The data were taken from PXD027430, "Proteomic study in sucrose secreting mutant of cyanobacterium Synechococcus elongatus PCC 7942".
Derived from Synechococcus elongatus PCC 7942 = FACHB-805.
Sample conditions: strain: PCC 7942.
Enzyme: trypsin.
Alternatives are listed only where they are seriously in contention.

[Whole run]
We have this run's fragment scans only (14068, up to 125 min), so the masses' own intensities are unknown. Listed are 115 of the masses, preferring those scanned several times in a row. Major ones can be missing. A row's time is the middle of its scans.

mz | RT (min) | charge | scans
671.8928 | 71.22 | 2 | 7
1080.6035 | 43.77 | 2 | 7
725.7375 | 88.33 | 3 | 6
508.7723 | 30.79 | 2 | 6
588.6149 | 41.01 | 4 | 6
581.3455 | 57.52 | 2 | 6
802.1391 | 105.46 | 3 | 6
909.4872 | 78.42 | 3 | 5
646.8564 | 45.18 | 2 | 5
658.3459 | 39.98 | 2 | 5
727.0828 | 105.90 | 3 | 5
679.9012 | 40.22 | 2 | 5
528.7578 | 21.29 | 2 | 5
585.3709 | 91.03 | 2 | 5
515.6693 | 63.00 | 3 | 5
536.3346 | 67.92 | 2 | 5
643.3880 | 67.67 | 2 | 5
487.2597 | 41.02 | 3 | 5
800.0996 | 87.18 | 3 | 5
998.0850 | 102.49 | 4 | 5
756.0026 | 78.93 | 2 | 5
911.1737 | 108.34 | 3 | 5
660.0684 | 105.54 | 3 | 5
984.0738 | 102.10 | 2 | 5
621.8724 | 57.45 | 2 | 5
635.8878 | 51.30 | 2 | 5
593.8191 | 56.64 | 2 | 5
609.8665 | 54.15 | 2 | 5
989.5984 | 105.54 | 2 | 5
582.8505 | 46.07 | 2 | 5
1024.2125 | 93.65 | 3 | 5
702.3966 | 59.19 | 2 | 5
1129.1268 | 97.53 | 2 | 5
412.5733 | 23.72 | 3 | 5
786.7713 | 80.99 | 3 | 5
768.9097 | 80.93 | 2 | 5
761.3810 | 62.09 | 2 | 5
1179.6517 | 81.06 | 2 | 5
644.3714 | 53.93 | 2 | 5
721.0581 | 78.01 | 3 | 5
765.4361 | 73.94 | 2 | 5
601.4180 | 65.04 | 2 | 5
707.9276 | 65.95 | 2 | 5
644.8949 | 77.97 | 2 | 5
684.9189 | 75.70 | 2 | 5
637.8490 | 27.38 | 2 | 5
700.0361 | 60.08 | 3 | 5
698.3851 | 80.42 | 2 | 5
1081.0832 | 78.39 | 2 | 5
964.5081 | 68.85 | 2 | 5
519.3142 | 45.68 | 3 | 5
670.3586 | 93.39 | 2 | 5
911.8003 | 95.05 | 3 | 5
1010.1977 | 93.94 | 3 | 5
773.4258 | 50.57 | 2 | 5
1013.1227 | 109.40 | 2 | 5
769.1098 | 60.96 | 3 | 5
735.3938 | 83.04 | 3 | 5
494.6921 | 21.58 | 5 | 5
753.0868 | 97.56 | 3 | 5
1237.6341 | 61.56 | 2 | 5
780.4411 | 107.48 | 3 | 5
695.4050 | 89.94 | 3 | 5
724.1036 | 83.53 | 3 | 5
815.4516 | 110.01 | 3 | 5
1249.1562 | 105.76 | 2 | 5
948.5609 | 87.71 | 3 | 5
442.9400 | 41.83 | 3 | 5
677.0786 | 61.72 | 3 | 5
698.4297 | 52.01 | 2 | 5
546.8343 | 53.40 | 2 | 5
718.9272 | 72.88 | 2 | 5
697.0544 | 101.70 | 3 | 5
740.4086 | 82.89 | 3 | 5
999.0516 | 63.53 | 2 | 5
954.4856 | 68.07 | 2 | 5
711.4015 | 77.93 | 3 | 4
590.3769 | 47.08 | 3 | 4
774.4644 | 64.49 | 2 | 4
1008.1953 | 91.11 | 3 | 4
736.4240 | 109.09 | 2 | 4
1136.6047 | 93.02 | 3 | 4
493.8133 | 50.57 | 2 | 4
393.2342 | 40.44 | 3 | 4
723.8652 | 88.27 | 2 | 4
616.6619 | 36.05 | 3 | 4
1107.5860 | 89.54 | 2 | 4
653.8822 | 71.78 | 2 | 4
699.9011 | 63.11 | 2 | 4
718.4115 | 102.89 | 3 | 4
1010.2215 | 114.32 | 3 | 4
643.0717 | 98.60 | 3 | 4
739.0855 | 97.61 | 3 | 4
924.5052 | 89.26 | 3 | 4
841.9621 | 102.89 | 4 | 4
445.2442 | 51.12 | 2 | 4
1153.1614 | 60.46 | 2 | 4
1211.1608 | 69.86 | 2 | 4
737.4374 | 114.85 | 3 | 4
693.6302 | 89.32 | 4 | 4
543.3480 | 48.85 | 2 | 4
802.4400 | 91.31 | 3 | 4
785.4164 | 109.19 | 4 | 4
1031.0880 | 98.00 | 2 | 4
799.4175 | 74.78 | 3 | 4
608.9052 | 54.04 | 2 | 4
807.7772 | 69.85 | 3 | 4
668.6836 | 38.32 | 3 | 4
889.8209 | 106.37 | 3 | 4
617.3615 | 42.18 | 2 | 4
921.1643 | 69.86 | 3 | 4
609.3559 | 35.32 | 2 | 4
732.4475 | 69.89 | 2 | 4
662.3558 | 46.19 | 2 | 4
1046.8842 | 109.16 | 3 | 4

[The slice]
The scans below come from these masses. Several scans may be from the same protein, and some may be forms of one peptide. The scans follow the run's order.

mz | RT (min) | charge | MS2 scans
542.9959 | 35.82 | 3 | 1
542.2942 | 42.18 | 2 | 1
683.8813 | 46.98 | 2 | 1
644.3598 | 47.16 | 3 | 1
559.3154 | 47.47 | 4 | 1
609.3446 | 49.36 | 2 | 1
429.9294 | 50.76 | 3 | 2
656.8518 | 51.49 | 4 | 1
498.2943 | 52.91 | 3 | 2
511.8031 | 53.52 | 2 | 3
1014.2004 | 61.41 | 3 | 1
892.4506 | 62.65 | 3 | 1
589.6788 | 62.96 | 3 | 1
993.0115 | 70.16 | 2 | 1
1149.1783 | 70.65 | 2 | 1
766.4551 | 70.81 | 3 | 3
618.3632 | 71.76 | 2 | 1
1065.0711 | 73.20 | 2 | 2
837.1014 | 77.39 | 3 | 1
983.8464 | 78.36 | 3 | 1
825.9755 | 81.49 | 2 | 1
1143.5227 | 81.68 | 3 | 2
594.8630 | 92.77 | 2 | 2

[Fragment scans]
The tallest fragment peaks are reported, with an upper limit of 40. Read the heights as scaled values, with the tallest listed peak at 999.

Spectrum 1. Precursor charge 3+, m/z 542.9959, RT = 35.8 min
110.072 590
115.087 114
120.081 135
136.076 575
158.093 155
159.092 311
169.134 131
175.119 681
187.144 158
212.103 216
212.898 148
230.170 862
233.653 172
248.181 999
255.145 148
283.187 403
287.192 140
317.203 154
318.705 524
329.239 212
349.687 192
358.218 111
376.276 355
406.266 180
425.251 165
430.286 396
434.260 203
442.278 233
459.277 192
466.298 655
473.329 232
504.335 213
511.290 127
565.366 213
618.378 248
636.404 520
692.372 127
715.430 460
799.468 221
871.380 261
Fragment ions: 110.072 immonium H | 136.076 immonium Y | 212.103 int PN | 230.170 tag ion | 233.653 b2++ | 283.187 b3++ | 318.705 b4++ | 329.239 b1 | 358.218 y4++ | 376.276 y1 | 466.298 b2 | 504.335 y2 | 565.366 b3 | 618.378 y3 | 636.404 b4 | 715.430 y4 | 799.468 b5
Sequences that fit:
1. [TMT6plex]-VHVAYIPNQK[TMT6plex] (very strong, 99%)
From: GTP cyclohydrolase 1 (folE, Q54769)

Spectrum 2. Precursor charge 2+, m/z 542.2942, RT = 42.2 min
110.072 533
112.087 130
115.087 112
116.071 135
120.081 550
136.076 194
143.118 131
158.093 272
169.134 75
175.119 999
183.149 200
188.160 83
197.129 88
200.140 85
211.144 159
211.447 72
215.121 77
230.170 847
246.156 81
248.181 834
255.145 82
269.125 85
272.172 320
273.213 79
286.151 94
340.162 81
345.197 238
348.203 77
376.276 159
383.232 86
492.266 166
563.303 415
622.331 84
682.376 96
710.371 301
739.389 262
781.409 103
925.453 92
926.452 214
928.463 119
Fragment ions: 112.087 immonium R-NH3 | 120.081 immonium F | 158.093 y1-NH3 | 175.119 y1 | 230.170 tag ion | 286.151 y2-NH3 | 345.197 b1 | 492.266 b2 | 563.303 b3 | 682.376 a4 | 710.371 b4 | 739.389 y6 | 781.409 b5
Sequences that fit:
1. [TMT6plex]-DFAFAQR (very strong, 99%)
From: Leucine--tRNA ligase (leuS, Q31LW9)

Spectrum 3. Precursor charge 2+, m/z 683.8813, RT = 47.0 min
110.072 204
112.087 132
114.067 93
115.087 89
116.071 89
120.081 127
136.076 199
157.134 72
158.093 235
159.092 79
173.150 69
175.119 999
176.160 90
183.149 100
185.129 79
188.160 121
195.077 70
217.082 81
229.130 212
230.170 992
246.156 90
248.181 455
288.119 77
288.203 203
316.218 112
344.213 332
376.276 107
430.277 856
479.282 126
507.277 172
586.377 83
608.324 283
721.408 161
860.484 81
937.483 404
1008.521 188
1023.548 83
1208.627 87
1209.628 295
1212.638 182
Fragment ions: 112.087 immonium R-NH3 | 136.076 immonium Y | 157.134 int AI-CO | 158.093 y1-NH3 | 175.119 y1 | 185.129 int AI | 217.082 int TD | 229.130 y2-NH3 | 230.170 tag ion | 246.156 y2 | 288.119 int TDA | 316.218 a1 | 344.213 b1 | 430.277 y4 | 479.282 a2 | 507.277 b2 | 608.324 b3 | 721.408 b4 | 860.484 y8 | 937.483 b6 | 1008.521 b7 | 1023.548 y9
Sequences that fit:
1. [TMT6plex]-NYTITDAIAR (very strong, 99%)
From: Leucine--tRNA ligase (leuS, Q31LW9)

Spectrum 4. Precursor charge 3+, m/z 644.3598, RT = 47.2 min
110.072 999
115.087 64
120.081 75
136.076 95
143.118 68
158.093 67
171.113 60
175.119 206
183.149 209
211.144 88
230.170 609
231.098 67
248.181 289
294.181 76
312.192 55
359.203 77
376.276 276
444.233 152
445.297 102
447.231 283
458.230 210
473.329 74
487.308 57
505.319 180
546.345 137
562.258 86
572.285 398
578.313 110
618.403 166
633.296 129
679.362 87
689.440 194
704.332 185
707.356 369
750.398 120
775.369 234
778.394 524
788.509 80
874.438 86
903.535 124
Fragment ions: 110.072 immonium H | 136.076 immonium Y | 143.118 int VA-CO | 171.113 int VA | 230.170 tag ion | 376.276 y1 | 458.230 b6++ | 487.308 y2-H2O | 505.319 y2 | 572.285 b8++ | 578.313 b3 | 618.403 y3 | 679.362 a4 | 689.440 y4 | 707.356 b4 | 750.398 a5 | 778.394 b5 | 788.509 y5 | 903.535 y6
Sequences that fit:
1. [TMT6plex]-YGQEAHLDVALEK[TMT6plex] (very strong, 99%)
From: DUF2854 domain-containing protein (Synpcc7942_1497, Q31N42)

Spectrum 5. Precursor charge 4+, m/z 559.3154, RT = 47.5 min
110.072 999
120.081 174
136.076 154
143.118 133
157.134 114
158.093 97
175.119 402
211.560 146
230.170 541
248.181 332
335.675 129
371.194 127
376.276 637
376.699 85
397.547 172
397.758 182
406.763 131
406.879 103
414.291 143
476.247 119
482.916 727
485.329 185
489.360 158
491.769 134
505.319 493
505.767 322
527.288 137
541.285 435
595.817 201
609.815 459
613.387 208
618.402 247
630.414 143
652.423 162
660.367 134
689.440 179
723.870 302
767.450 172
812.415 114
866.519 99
Against scan 4, the neutral mass is about 303.17 Da heavier. Shared peaks include scan 4's y1, y2, y3 and y4. Shifted by that mass, divided by the ion's charge: scan 4's b6++ to 609.815 (b8++ here), b8++ to 723.870 (b10++ here).
Fragment ions: 110.072 immonium H | 120.081 immonium F | 136.076 immonium Y | 230.170 tag ion | 376.276 y1 | 406.879 b8+++ | 482.916 b10+++ | 505.319 y2 | 505.767 b6++ | 541.285 b7++ | 609.815 b8++ | 618.402 y3 | 689.440 y4 | 723.870 b10++
Sequences that fit:
1. [TMT6plex]-FRYGQEAHLDVALEK[TMT6plex] (very strong, 99%)
From: DUF2854 domain-containing protein (Synpcc7942_1497, Q31N42)

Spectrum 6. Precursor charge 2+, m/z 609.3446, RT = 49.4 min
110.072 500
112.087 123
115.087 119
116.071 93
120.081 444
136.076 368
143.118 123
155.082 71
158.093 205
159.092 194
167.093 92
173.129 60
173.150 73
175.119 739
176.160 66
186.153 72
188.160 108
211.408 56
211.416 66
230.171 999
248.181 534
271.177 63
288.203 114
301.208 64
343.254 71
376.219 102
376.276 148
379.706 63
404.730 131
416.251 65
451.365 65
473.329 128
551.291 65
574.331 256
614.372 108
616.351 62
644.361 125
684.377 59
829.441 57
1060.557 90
Fragment ions: 112.087 immonium R-NH3 | 158.093 y1-NH3 | 159.092 immonium W | 175.119 y1 | 230.171 tag ion | 271.177 y2-NH3 | 288.203 y2 | 416.251 b1 | 574.331 y5 | 644.361 b3 | 829.441 b5
Sequences that fit:
1. [TMT6plex]-WLDGQTIR (very strong, 99%)
From: Leucine--tRNA ligase (leuS, Q31LW9)

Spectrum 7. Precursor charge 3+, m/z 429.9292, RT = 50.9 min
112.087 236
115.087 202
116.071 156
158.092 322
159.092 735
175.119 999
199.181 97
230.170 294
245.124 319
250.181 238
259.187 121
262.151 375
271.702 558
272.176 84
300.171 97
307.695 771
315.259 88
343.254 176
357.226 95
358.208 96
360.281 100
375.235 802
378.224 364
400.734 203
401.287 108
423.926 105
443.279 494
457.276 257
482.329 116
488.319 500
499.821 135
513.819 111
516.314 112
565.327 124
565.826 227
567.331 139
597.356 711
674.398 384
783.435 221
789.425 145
Fragment ions: 112.087 immonium R-NH3 | 158.092 y1-NH3 | 159.092 immonium W | 175.119 y1 | 230.170 tag ion | 245.124 y2-NH3 | 250.181 b2++ | 262.151 y2 | 272.176 int WL-CO | 300.171 int WL | 307.695 b3++ | 315.259 a1 | 343.254 b1 | 357.226 y3-H2O | 358.208 y3-NH3 | 375.235 y3 | 400.734 b4++ | 423.926 precursor-H2O+++ | 457.276 b5++ | 482.329 b2-NH3 | 488.319 y4 | 513.819 b6++ | 597.356 b3-NH3 | 674.398 y5 | 783.435 b4-NH3 | 789.425 y6
Sequences that fit:
1. [TMT6plex]-LRDWLISR (very strong, 99%)
From: Leucine--tRNA ligase (leuS, Q31LW9)

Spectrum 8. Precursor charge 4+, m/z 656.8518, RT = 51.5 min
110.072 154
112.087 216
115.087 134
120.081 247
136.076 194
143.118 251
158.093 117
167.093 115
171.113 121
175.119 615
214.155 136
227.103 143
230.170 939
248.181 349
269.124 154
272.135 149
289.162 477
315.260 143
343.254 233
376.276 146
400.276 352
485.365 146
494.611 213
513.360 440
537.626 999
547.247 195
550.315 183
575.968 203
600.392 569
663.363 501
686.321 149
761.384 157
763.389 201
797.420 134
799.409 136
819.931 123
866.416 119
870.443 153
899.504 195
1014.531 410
Fragment ions: 112.087 immonium R-NH3 | 143.118 int GL-CO | 158.093 y1-NH3 | 171.113 int GL | 175.119 y1 | 227.103 int PE | 230.170 tag ion | 272.135 y2-NH3 | 289.162 y2 | 315.260 a1 | 343.254 b1 | 400.276 b2 | 485.365 a3 | 494.611 y12+++ | 513.360 b3 | 537.626 y13+++ | 547.247 y4 | 550.315 y9++ | 575.968 y14+++ | 600.392 b4 | 663.363 y11++ | 686.321 y5-NH3 | 761.384 y20+++ | 763.389 b12++ | 797.420 y13-NH3++ | 799.409 y6-NH3 | 819.931 b13++ | 870.443 y7-NH3 | 899.504 b7 | 1014.531 b8
Sequences that fit:
1. [TMT6plex]-LGLSPSDDERPELVALREENR (very strong, 99%)
From: DUF2854 domain-containing protein (Synpcc7942_1497, Q31N42)

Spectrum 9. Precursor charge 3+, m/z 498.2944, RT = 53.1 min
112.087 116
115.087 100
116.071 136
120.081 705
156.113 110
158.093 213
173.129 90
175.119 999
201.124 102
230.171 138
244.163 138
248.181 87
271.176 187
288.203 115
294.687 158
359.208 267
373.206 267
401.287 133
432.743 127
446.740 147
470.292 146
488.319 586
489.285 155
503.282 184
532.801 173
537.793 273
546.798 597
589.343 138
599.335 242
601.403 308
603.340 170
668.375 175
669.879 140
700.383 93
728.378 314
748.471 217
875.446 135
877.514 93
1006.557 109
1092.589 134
Fragment ions: 112.087 immonium R-NH3 | 120.081 immonium F | 158.093 y1-NH3 | 173.129 int LS-CO | 175.119 y1 | 201.124 int LS | 230.171 tag ion | 244.163 b2++ | 271.176 y2-NH3 | 288.203 y2 | 373.206 b4++ | 401.287 y3 | 446.740 b5++ | 470.292 b2-NH3 | 488.319 y4 | 503.282 b6++ | 537.793 b7-H2O++ | 546.798 b7++ | 599.335 b3-NH3 | 601.403 y5 | 603.340 b8++ | 728.378 b4-NH3 | 748.471 y6 | 875.446 b5-NH3 | 877.514 y7 | 1006.557 y8 | 1092.589 b7
Sequences that fit:
1. [TMT6plex]-TREEFLSLIR (very strong, 99%)
From: GTP cyclohydrolase 1 (folE, Q54769)

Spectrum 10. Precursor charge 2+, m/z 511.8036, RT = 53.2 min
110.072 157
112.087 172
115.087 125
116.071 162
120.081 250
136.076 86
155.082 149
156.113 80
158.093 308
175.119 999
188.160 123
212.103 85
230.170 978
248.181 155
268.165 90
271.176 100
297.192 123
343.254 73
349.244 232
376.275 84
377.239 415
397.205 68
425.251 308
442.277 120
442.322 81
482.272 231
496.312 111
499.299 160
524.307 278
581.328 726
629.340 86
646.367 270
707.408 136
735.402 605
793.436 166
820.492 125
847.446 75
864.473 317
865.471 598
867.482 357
Fragment ions: 112.087 immonium R-NH3 | 120.081 immonium F | 155.082 int GP | 158.093 y1-NH3 | 175.119 y1 | 212.103 int GPG | 230.170 tag ion | 268.165 int PGL | 271.176 y2-NH3 | 349.244 a1 | 377.239 b1 | 425.251 y4-NH3 | 442.277 y4 | 482.272 y5-NH3 | 496.312 a2 | 499.299 y5 | 524.307 b2 | 581.328 b3 | 629.340 y6-NH3 | 646.367 y6 | 707.408 a5 | 735.402 b5
Sequences that fit:
1. [TMT6plex]-FFGPGLR (very strong, 99%)
From: DUF2854 domain-containing protein (Synpcc7942_1497, Q31N42)

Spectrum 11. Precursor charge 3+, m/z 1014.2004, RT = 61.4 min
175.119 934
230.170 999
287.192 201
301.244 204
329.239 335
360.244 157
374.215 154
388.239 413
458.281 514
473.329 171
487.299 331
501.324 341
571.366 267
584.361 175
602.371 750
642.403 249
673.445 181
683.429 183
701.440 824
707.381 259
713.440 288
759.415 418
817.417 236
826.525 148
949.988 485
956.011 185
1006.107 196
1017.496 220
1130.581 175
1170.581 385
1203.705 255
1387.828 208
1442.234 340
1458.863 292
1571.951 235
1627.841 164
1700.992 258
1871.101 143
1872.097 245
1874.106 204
Fragment ions: 175.119 y1 | 230.170 tag ion | 287.192 b1 | 360.244 a2 | 374.215 y3 | 388.239 b2 | 473.329 a3 | 487.299 y4 | 501.324 b3 | 584.361 b4-H2O | 602.371 b4 | 673.445 a5 | 683.429 b5-H2O | 701.440 b5 | 707.381 b12++ | 817.417 y7 | 949.988 y16++ | 956.011 b16++ | 1017.496 y9 | 1130.581 y10 | 1170.581 y21++ | 1627.841 y14
Sequences that fit:
1. [TMT6plex]-GTITVPASADRDQLQQLAENSEIAQR (very strong, 99%)
From: Leucine--tRNA ligase (leuS, Q31LW9)
Probable co-eluting peptide: [TMT6plex]-VEIAAISK[TMT6plex]PGFPSVR, 2+, precursor 1015.11. Ions: 458.281 b2 | 571.366 b3 | 642.403 b4 | 713.440 b5 | 759.415 y7 | 826.525 b6 | 1203.705 y9 | 1387.828 y11 | 1458.863 y12 | 1571.951 b11 | 1700.992 y14

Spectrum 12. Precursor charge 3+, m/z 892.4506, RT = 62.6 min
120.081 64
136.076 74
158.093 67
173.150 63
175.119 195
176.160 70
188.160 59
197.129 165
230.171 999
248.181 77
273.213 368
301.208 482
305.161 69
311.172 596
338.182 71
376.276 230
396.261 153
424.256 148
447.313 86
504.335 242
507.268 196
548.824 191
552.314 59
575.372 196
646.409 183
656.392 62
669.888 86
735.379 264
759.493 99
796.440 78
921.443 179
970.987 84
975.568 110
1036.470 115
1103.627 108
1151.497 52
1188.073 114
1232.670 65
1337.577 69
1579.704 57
Fragment ions: 120.081 immonium F | 158.093 y1-NH3 | 175.119 y1 | 230.171 tag ion | 273.213 a1 | 301.208 b1 | 305.161 y2-NH3 | 507.268 y4 | 548.824 b6++ | 669.888 b8++ | 735.379 y6 | 796.440 int PPEK[TMT6plex]D | 921.443 y8 | 970.987 b13++ | 1036.470 y9 | 1151.497 y10 | 1188.073 y18++ | 1337.577 y11 | 1579.704 y13
Sequences that fit:
1. [TMT6plex]-APPEK[TMT6plex]DLEWDDADVEGQFR (very strong, 99%)
From: Leucine--tRNA ligase (leuS, Q31LW9)

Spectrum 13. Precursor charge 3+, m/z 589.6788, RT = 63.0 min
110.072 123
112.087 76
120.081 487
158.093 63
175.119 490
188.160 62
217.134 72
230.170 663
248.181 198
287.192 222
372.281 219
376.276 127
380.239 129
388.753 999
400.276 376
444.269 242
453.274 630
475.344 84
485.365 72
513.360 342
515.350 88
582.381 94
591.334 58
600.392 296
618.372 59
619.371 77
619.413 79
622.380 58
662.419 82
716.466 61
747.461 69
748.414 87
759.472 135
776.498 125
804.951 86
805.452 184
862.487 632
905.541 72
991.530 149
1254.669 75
Fragment ions: 112.087 immonium R-NH3 | 120.081 immonium F | 158.093 y1-NH3 | 175.119 y1 | 230.170 tag ion | 287.192 b1 | 372.281 a2 | 380.239 y4-NH3++ | 388.753 y4++ | 400.276 b2 | 444.269 y5-H2O++ | 453.274 y5++ | 485.365 a3 | 513.360 b3 | 515.350 y2-NH3 | 582.381 b4-H2O | 600.392 b4 | 662.419 y3-NH3 | 747.461 b5 | 759.472 y4-NH3 | 776.498 y4 | 862.487 b6 | 905.541 y5 | 991.530 b7 | 1254.669 y8
Sequences that fit:
1. [TMT6plex]-GLLSFDEPFK[TMT6plex]R (very strong, 99%)
From: Leucine--tRNA ligase (leuS, Q31LW9)

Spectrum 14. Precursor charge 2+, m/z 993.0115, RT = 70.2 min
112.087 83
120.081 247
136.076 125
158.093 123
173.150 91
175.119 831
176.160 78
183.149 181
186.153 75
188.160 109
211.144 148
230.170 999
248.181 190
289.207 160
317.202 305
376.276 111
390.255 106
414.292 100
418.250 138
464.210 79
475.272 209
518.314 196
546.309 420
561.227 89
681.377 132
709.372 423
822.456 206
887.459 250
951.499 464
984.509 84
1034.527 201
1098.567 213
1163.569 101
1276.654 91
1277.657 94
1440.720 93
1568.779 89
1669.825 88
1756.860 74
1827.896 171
Fragment ions: 112.087 immonium R-NH3 | 120.081 immonium F | 136.076 immonium Y | 158.093 y1-NH3 | 175.119 y1 | 183.149 int PI-CO | 211.144 int PI | 230.170 tag ion | 289.207 a1 | 317.202 b1 | 390.255 a2 | 418.250 b2 | 464.210 y4 | 475.272 b3 | 518.314 a4 | 546.309 b4 | 561.227 y5-NH3 | 681.377 a5 | 709.372 b5 | 822.456 b6 | 887.459 y8 | 951.499 b7 | 984.509 precursor-NH3++ | 1034.527 y9 | 1098.567 b8 | 1163.569 y10 | 1276.654 y11 | 1277.657 y11 iso1
Sequences that fit:
1. [TMT6plex]-STGAYLEFPIVNSSDR (very strong, 99%)
From: Leucine--tRNA ligase (leuS, Q31LW9)

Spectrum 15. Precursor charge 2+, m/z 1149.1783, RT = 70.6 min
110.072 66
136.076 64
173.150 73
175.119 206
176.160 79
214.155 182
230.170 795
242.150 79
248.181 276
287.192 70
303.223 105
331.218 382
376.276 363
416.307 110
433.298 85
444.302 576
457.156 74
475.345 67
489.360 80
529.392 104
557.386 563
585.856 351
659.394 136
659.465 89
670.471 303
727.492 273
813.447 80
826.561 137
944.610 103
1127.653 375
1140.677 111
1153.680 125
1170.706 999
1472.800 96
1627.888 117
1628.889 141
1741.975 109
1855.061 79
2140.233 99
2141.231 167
Fragment ions: 230.170 tag ion | 303.223 a1 | 331.218 b1 | 376.276 y1 | 416.307 a2 | 444.302 b2 | 489.360 y2 | 529.392 a3 | 557.386 b3 | 585.856 y8++ | 659.465 y4 | 670.471 b4 | 727.492 b5 | 826.561 b6 | 944.610 y6 | 1127.653 b9 | 1153.680 y8-NH3 | 1170.706 y8 | 1627.888 y13 | 1628.889 y13 iso1
Sequences that fit:
1. [TMT6plex]-TLLLGVGEDPEREGLLK[TMT6plex] (very strong, 99%)
From: GTP cyclohydrolase 1 (folE, Q54769)

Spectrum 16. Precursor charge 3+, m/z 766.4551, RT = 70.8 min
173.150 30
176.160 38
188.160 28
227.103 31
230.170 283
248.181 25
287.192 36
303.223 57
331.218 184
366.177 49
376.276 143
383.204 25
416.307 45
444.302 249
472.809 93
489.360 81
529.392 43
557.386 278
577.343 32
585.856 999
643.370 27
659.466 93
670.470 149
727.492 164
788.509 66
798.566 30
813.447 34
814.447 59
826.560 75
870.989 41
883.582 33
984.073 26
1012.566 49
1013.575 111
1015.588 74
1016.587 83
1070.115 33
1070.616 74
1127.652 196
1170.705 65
The same neutral mass as scan 15, in a different charge state and at about the same time. Shared peaks include scan 15's b5, b6, b9, y1, y2, y4, y8 and y8++.
Fragment ions: 227.103 int PE | 230.170 tag ion | 303.223 a1 | 331.218 b1 | 376.276 y1 | 383.204 int PER | 416.307 a2 | 444.302 b2 | 472.809 y6++ | 489.360 y2 | 529.392 a3 | 557.386 b3 | 577.343 y8-NH3++ | 585.856 y8++ | 643.370 y9++ | 659.466 y4 | 670.470 b4 | 727.492 b5 | 788.509 y5 | 798.566 a6 | 814.447 y13++ | 826.560 b6 | 870.989 y14++ | 883.582 b7 | 984.073 y16++ | 1127.652 b9 | 1170.705 y8
Sequences that fit:
1. [TMT6plex]-TLLLGVGEDPEREGLLK[TMT6plex] (very strong, 99%)
From: GTP cyclohydrolase 1 (folE, Q54769)

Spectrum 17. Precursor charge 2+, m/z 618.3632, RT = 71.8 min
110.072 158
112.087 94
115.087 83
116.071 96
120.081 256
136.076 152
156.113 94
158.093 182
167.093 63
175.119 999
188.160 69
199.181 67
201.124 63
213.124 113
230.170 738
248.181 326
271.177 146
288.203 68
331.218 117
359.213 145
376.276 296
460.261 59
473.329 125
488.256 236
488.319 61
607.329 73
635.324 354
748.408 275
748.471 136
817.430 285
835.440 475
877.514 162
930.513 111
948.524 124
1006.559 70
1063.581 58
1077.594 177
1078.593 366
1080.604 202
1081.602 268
Relative to scan 9, the neutral mass is about 257.15 Da lighter. The peaks in common include that scan's y1, y2, y4, y6 and y7. Shifted by that mass: that scan's b7 to 835.440 (b5 here).
Fragment ions: 112.087 immonium R-NH3 | 120.081 immonium F | 158.093 y1-NH3 | 175.119 y1 | 201.124 int LS | 230.170 tag ion | 271.177 y2-NH3 | 288.203 y2 | 331.218 a1 | 359.213 b1 | 460.261 a2 | 488.256 b2 | 488.319 y4 | 607.329 a3 | 635.324 b3 | 748.408 b4 | 748.471 y6 | 817.430 b5-H2O | 835.440 b5 | 877.514 y7 | 930.513 b6-H2O | 948.524 b6
Sequences that fit:
1. [TMT6plex]-EEFLSLIR (very strong, 99%)
From: GTP cyclohydrolase 1 (folE, Q54769)

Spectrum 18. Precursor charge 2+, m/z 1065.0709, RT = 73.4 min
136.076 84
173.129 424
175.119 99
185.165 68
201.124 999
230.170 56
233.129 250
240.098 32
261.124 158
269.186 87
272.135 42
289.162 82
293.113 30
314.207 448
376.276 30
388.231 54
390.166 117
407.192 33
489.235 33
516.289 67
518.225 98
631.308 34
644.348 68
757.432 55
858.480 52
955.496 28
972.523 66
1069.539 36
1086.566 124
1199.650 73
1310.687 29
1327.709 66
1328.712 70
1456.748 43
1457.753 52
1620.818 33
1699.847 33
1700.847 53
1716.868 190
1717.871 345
Fragment ions: 175.119 y1 | 230.170 tag ion | 1310.687 b9 | 1457.753 b10
Sequences that fit:
1. [TMT6plex]-M[Oxidation]EFLPPPPRFTDPALR (very weak, 35%)
2. [TMT6plex]-EQGQGTIASQELRDIVR (very weak, 5%)
More than one sequence is compatible with the scan.
From: ATPase (Synpcc7942_1450, Q31N89), if the peptide is right

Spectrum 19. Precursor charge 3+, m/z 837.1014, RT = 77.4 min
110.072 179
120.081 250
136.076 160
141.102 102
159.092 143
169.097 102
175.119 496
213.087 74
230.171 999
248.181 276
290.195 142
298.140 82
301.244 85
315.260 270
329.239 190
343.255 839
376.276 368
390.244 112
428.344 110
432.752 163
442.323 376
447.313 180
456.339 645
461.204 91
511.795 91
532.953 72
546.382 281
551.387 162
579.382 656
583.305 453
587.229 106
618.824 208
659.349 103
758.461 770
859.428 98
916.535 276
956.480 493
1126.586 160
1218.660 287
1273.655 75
Fragment ions: 110.072 immonium H | 120.081 immonium F | 141.102 int PA-CO | 159.092 immonium W | 169.097 int PA | 175.119 y1 | 230.171 tag ion | 290.195 b3++ | 298.140 int PAE | 301.244 a1 | 329.239 b1 | 432.752 b6++ | 442.323 b2 | 551.387 a3 | 579.382 b3 | 583.305 b8++ | 587.229 int PMGWD | 618.824 b9++ | 659.349 y6 | 859.428 y8 | 956.480 y9 | 1126.586 y11 | 1273.655 y12
Sequences that fit:
1. [TMT6plex]-VLHPMGWDAFGLPAENAAIDR (very strong, 99%)
From: Leucine--tRNA ligase (leuS, Q31LW9)

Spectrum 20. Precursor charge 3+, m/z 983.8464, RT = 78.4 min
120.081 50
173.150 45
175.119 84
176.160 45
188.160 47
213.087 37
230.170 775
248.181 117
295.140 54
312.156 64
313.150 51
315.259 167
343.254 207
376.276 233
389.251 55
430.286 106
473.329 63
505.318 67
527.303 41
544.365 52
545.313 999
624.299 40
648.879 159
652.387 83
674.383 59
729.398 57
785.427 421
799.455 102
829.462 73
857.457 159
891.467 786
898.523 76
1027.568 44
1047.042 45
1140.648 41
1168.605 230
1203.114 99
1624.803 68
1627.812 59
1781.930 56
Fragment ions: 120.081 immonium F | 213.087 int DP | 230.170 tag ion | 295.140 int PSQ-H2O | 312.156 int PVD | 313.150 int PSQ | 315.259 a1 | 343.254 b1 | 376.276 y1 | 430.286 b2 | 505.318 y2 | 527.303 b3-H2O | 545.313 b3 | 624.299 int PSQPVD | 648.879 y8++ | 652.387 y3 | 729.398 b5 | 785.427 y11++ | 799.455 y4 | 829.462 a6 | 857.457 b6 | 891.467 y13++ | 898.523 y5 | 1027.568 y6 | 1047.042 y16++ | 1140.648 y7 | 1168.605 b9 | 1203.114 y19++ | 1781.930 y13
Sequences that fit:
1. [TMT6plex]-ISDPSQPVDPDTGDRLEVFFEK[TMT6plex] (very strong, 99%)
From: Leucine--tRNA ligase (leuS, Q31LW9)

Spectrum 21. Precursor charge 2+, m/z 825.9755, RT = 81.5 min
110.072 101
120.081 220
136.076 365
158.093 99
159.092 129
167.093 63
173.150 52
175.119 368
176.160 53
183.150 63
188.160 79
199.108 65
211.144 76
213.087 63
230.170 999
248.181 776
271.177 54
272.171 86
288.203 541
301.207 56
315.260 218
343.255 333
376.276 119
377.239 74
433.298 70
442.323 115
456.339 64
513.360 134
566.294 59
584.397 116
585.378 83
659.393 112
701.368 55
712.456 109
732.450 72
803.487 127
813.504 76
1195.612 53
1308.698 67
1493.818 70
Fragment ions: 120.081 immonium F | 158.093 y1-NH3 | 175.119 y1 | 230.170 tag ion | 315.260 a1 | 343.255 b1 | 456.339 b2 | 585.378 b3 | 732.450 b4 | 803.487 b5 | 1195.612 y10 | 1308.698 y11
Sequences that fit:
1. [TMT6plex]-LIEFAPTSQIFR (strong, 95%)
From: ATPase (Synpcc7942_1450, Q31N89)

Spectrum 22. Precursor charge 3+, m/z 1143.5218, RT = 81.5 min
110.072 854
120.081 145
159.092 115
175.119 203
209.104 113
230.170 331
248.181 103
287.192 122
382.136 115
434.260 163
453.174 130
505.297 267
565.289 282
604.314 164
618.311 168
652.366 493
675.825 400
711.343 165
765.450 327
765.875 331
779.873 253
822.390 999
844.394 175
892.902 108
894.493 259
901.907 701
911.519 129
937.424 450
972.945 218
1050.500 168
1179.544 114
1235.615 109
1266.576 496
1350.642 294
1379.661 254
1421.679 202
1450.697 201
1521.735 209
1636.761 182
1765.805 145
Fragment ions: none made
Sequences that fit: none found

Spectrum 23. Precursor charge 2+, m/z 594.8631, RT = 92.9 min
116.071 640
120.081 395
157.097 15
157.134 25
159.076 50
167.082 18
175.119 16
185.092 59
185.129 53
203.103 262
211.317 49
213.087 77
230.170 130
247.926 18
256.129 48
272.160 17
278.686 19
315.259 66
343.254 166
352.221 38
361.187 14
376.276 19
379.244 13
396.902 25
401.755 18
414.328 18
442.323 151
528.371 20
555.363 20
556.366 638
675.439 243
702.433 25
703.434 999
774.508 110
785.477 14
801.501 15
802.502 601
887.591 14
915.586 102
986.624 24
Fragment ions: 116.071 y1 | 120.081 immonium F | 157.134 int IA-CO | 159.076 int AS | 185.092 y2-H2O | 185.129 int IA | 203.103 y2 | 230.170 tag ion | 256.129 y3-H2O | 272.160 int IAS | 315.259 a1 | 343.254 b1 | 361.187 int VNF | 414.328 a2 | 442.323 b2 | 528.371 a3 | 556.366 b3 | 675.439 a4 | 703.434 b4 | 774.508 a5 | 785.477 b5-NH3 | 802.502 b5 | 887.591 a6 | 915.586 b6 | 986.624 b7
Sequences that fit:
1. [TMT6plex]-LVNFVIASP (very strong, 99%)
From: Leucine--tRNA ligase (leuS, Q31LW9)

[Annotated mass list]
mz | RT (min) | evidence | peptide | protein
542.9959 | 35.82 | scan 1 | [TMT6plex]-VHVAYIPNQK[TMT6plex] | folE
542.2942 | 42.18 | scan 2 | [TMT6plex]-DFAFAQR | leuS
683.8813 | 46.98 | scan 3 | [TMT6plex]-NYTITDAIAR | leuS
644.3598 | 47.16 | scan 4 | [TMT6plex]-YGQEAHLDVALEK[TMT6plex] | DUF2854 domain-containing protein (Q31N42)
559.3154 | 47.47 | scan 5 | [TMT6plex]-FRYGQEAHLDVALEK[TMT6plex] | DUF2854 domain-containing protein (Q31N42)
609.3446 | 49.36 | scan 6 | [TMT6plex]-WLDGQTIR | leuS
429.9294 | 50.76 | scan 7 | [TMT6plex]-LRDWLISR | leuS
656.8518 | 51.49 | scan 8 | [TMT6plex]-LGLSPSDDERPELVALREENR | DUF2854 domain-containing protein (Q31N42)
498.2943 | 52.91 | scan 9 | [TMT6plex]-TREEFLSLIR | folE
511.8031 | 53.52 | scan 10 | [TMT6plex]-FFGPGLR | DUF2854 domain-containing protein (Q31N42)
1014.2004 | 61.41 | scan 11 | [TMT6plex]-GTITVPASADRDQLQQLAENSEIAQR | leuS
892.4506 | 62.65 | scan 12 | [TMT6plex]-APPEK[TMT6plex]DLEWDDADVEGQFR | leuS
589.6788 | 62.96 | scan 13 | [TMT6plex]-GLLSFDEPFK[TMT6plex]R | leuS
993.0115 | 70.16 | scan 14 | [TMT6plex]-STGAYLEFPIVNSSDR | leuS
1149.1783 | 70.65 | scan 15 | [TMT6plex]-TLLLGVGEDPEREGLLK[TMT6plex] | folE
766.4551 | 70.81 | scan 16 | [TMT6plex]-TLLLGVGEDPEREGLLK[TMT6plex] | folE
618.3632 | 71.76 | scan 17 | [TMT6plex]-EEFLSLIR | folE
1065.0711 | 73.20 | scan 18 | [TMT6plex]-M[Oxidation]EFLPPPPRFTDPALR (only a guess) | ATPase (Q31N89), if the peptide is right
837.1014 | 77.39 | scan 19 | [TMT6plex]-VLHPMGWDAFGLPAENAAIDR | leuS
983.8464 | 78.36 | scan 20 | [TMT6plex]-ISDPSQPVDPDTGDRLEVFFEK[TMT6plex] | leuS
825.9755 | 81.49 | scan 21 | [TMT6plex]-LIEFAPTSQIFR | ATPase (Q31N89)
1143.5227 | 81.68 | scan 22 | unknown | -
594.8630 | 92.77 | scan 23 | [TMT6plex]-LVNFVIASP | leuS

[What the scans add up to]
- Scans 1, 9, 15, 16 and 17: 4 peptides of GTP cyclohydrolase 1 (folE, Q54769). These scans cover residues 34-50, 109-118 and 197-206 of its 213 residues.
- Scans 2, 3, 6, 7, 11, 12, 13, 14, 19, 20 and 23: 11 peptides of Leucine--tRNA ligase (leuS, Q31LW9). These scans cover residues 71-80, 89-109, 244-259, 364-370, 436-443, 572-582, 608-629, 660-678, 815-848 and 857-865 of its 865 residues.
- Scans 4, 5, 8 and 10: 4 peptides of DUF2854 domain-containing protein (Synpcc7942_1497, Q31N42). These scans cover residues 90-125 and 155-161 of its 186 residues.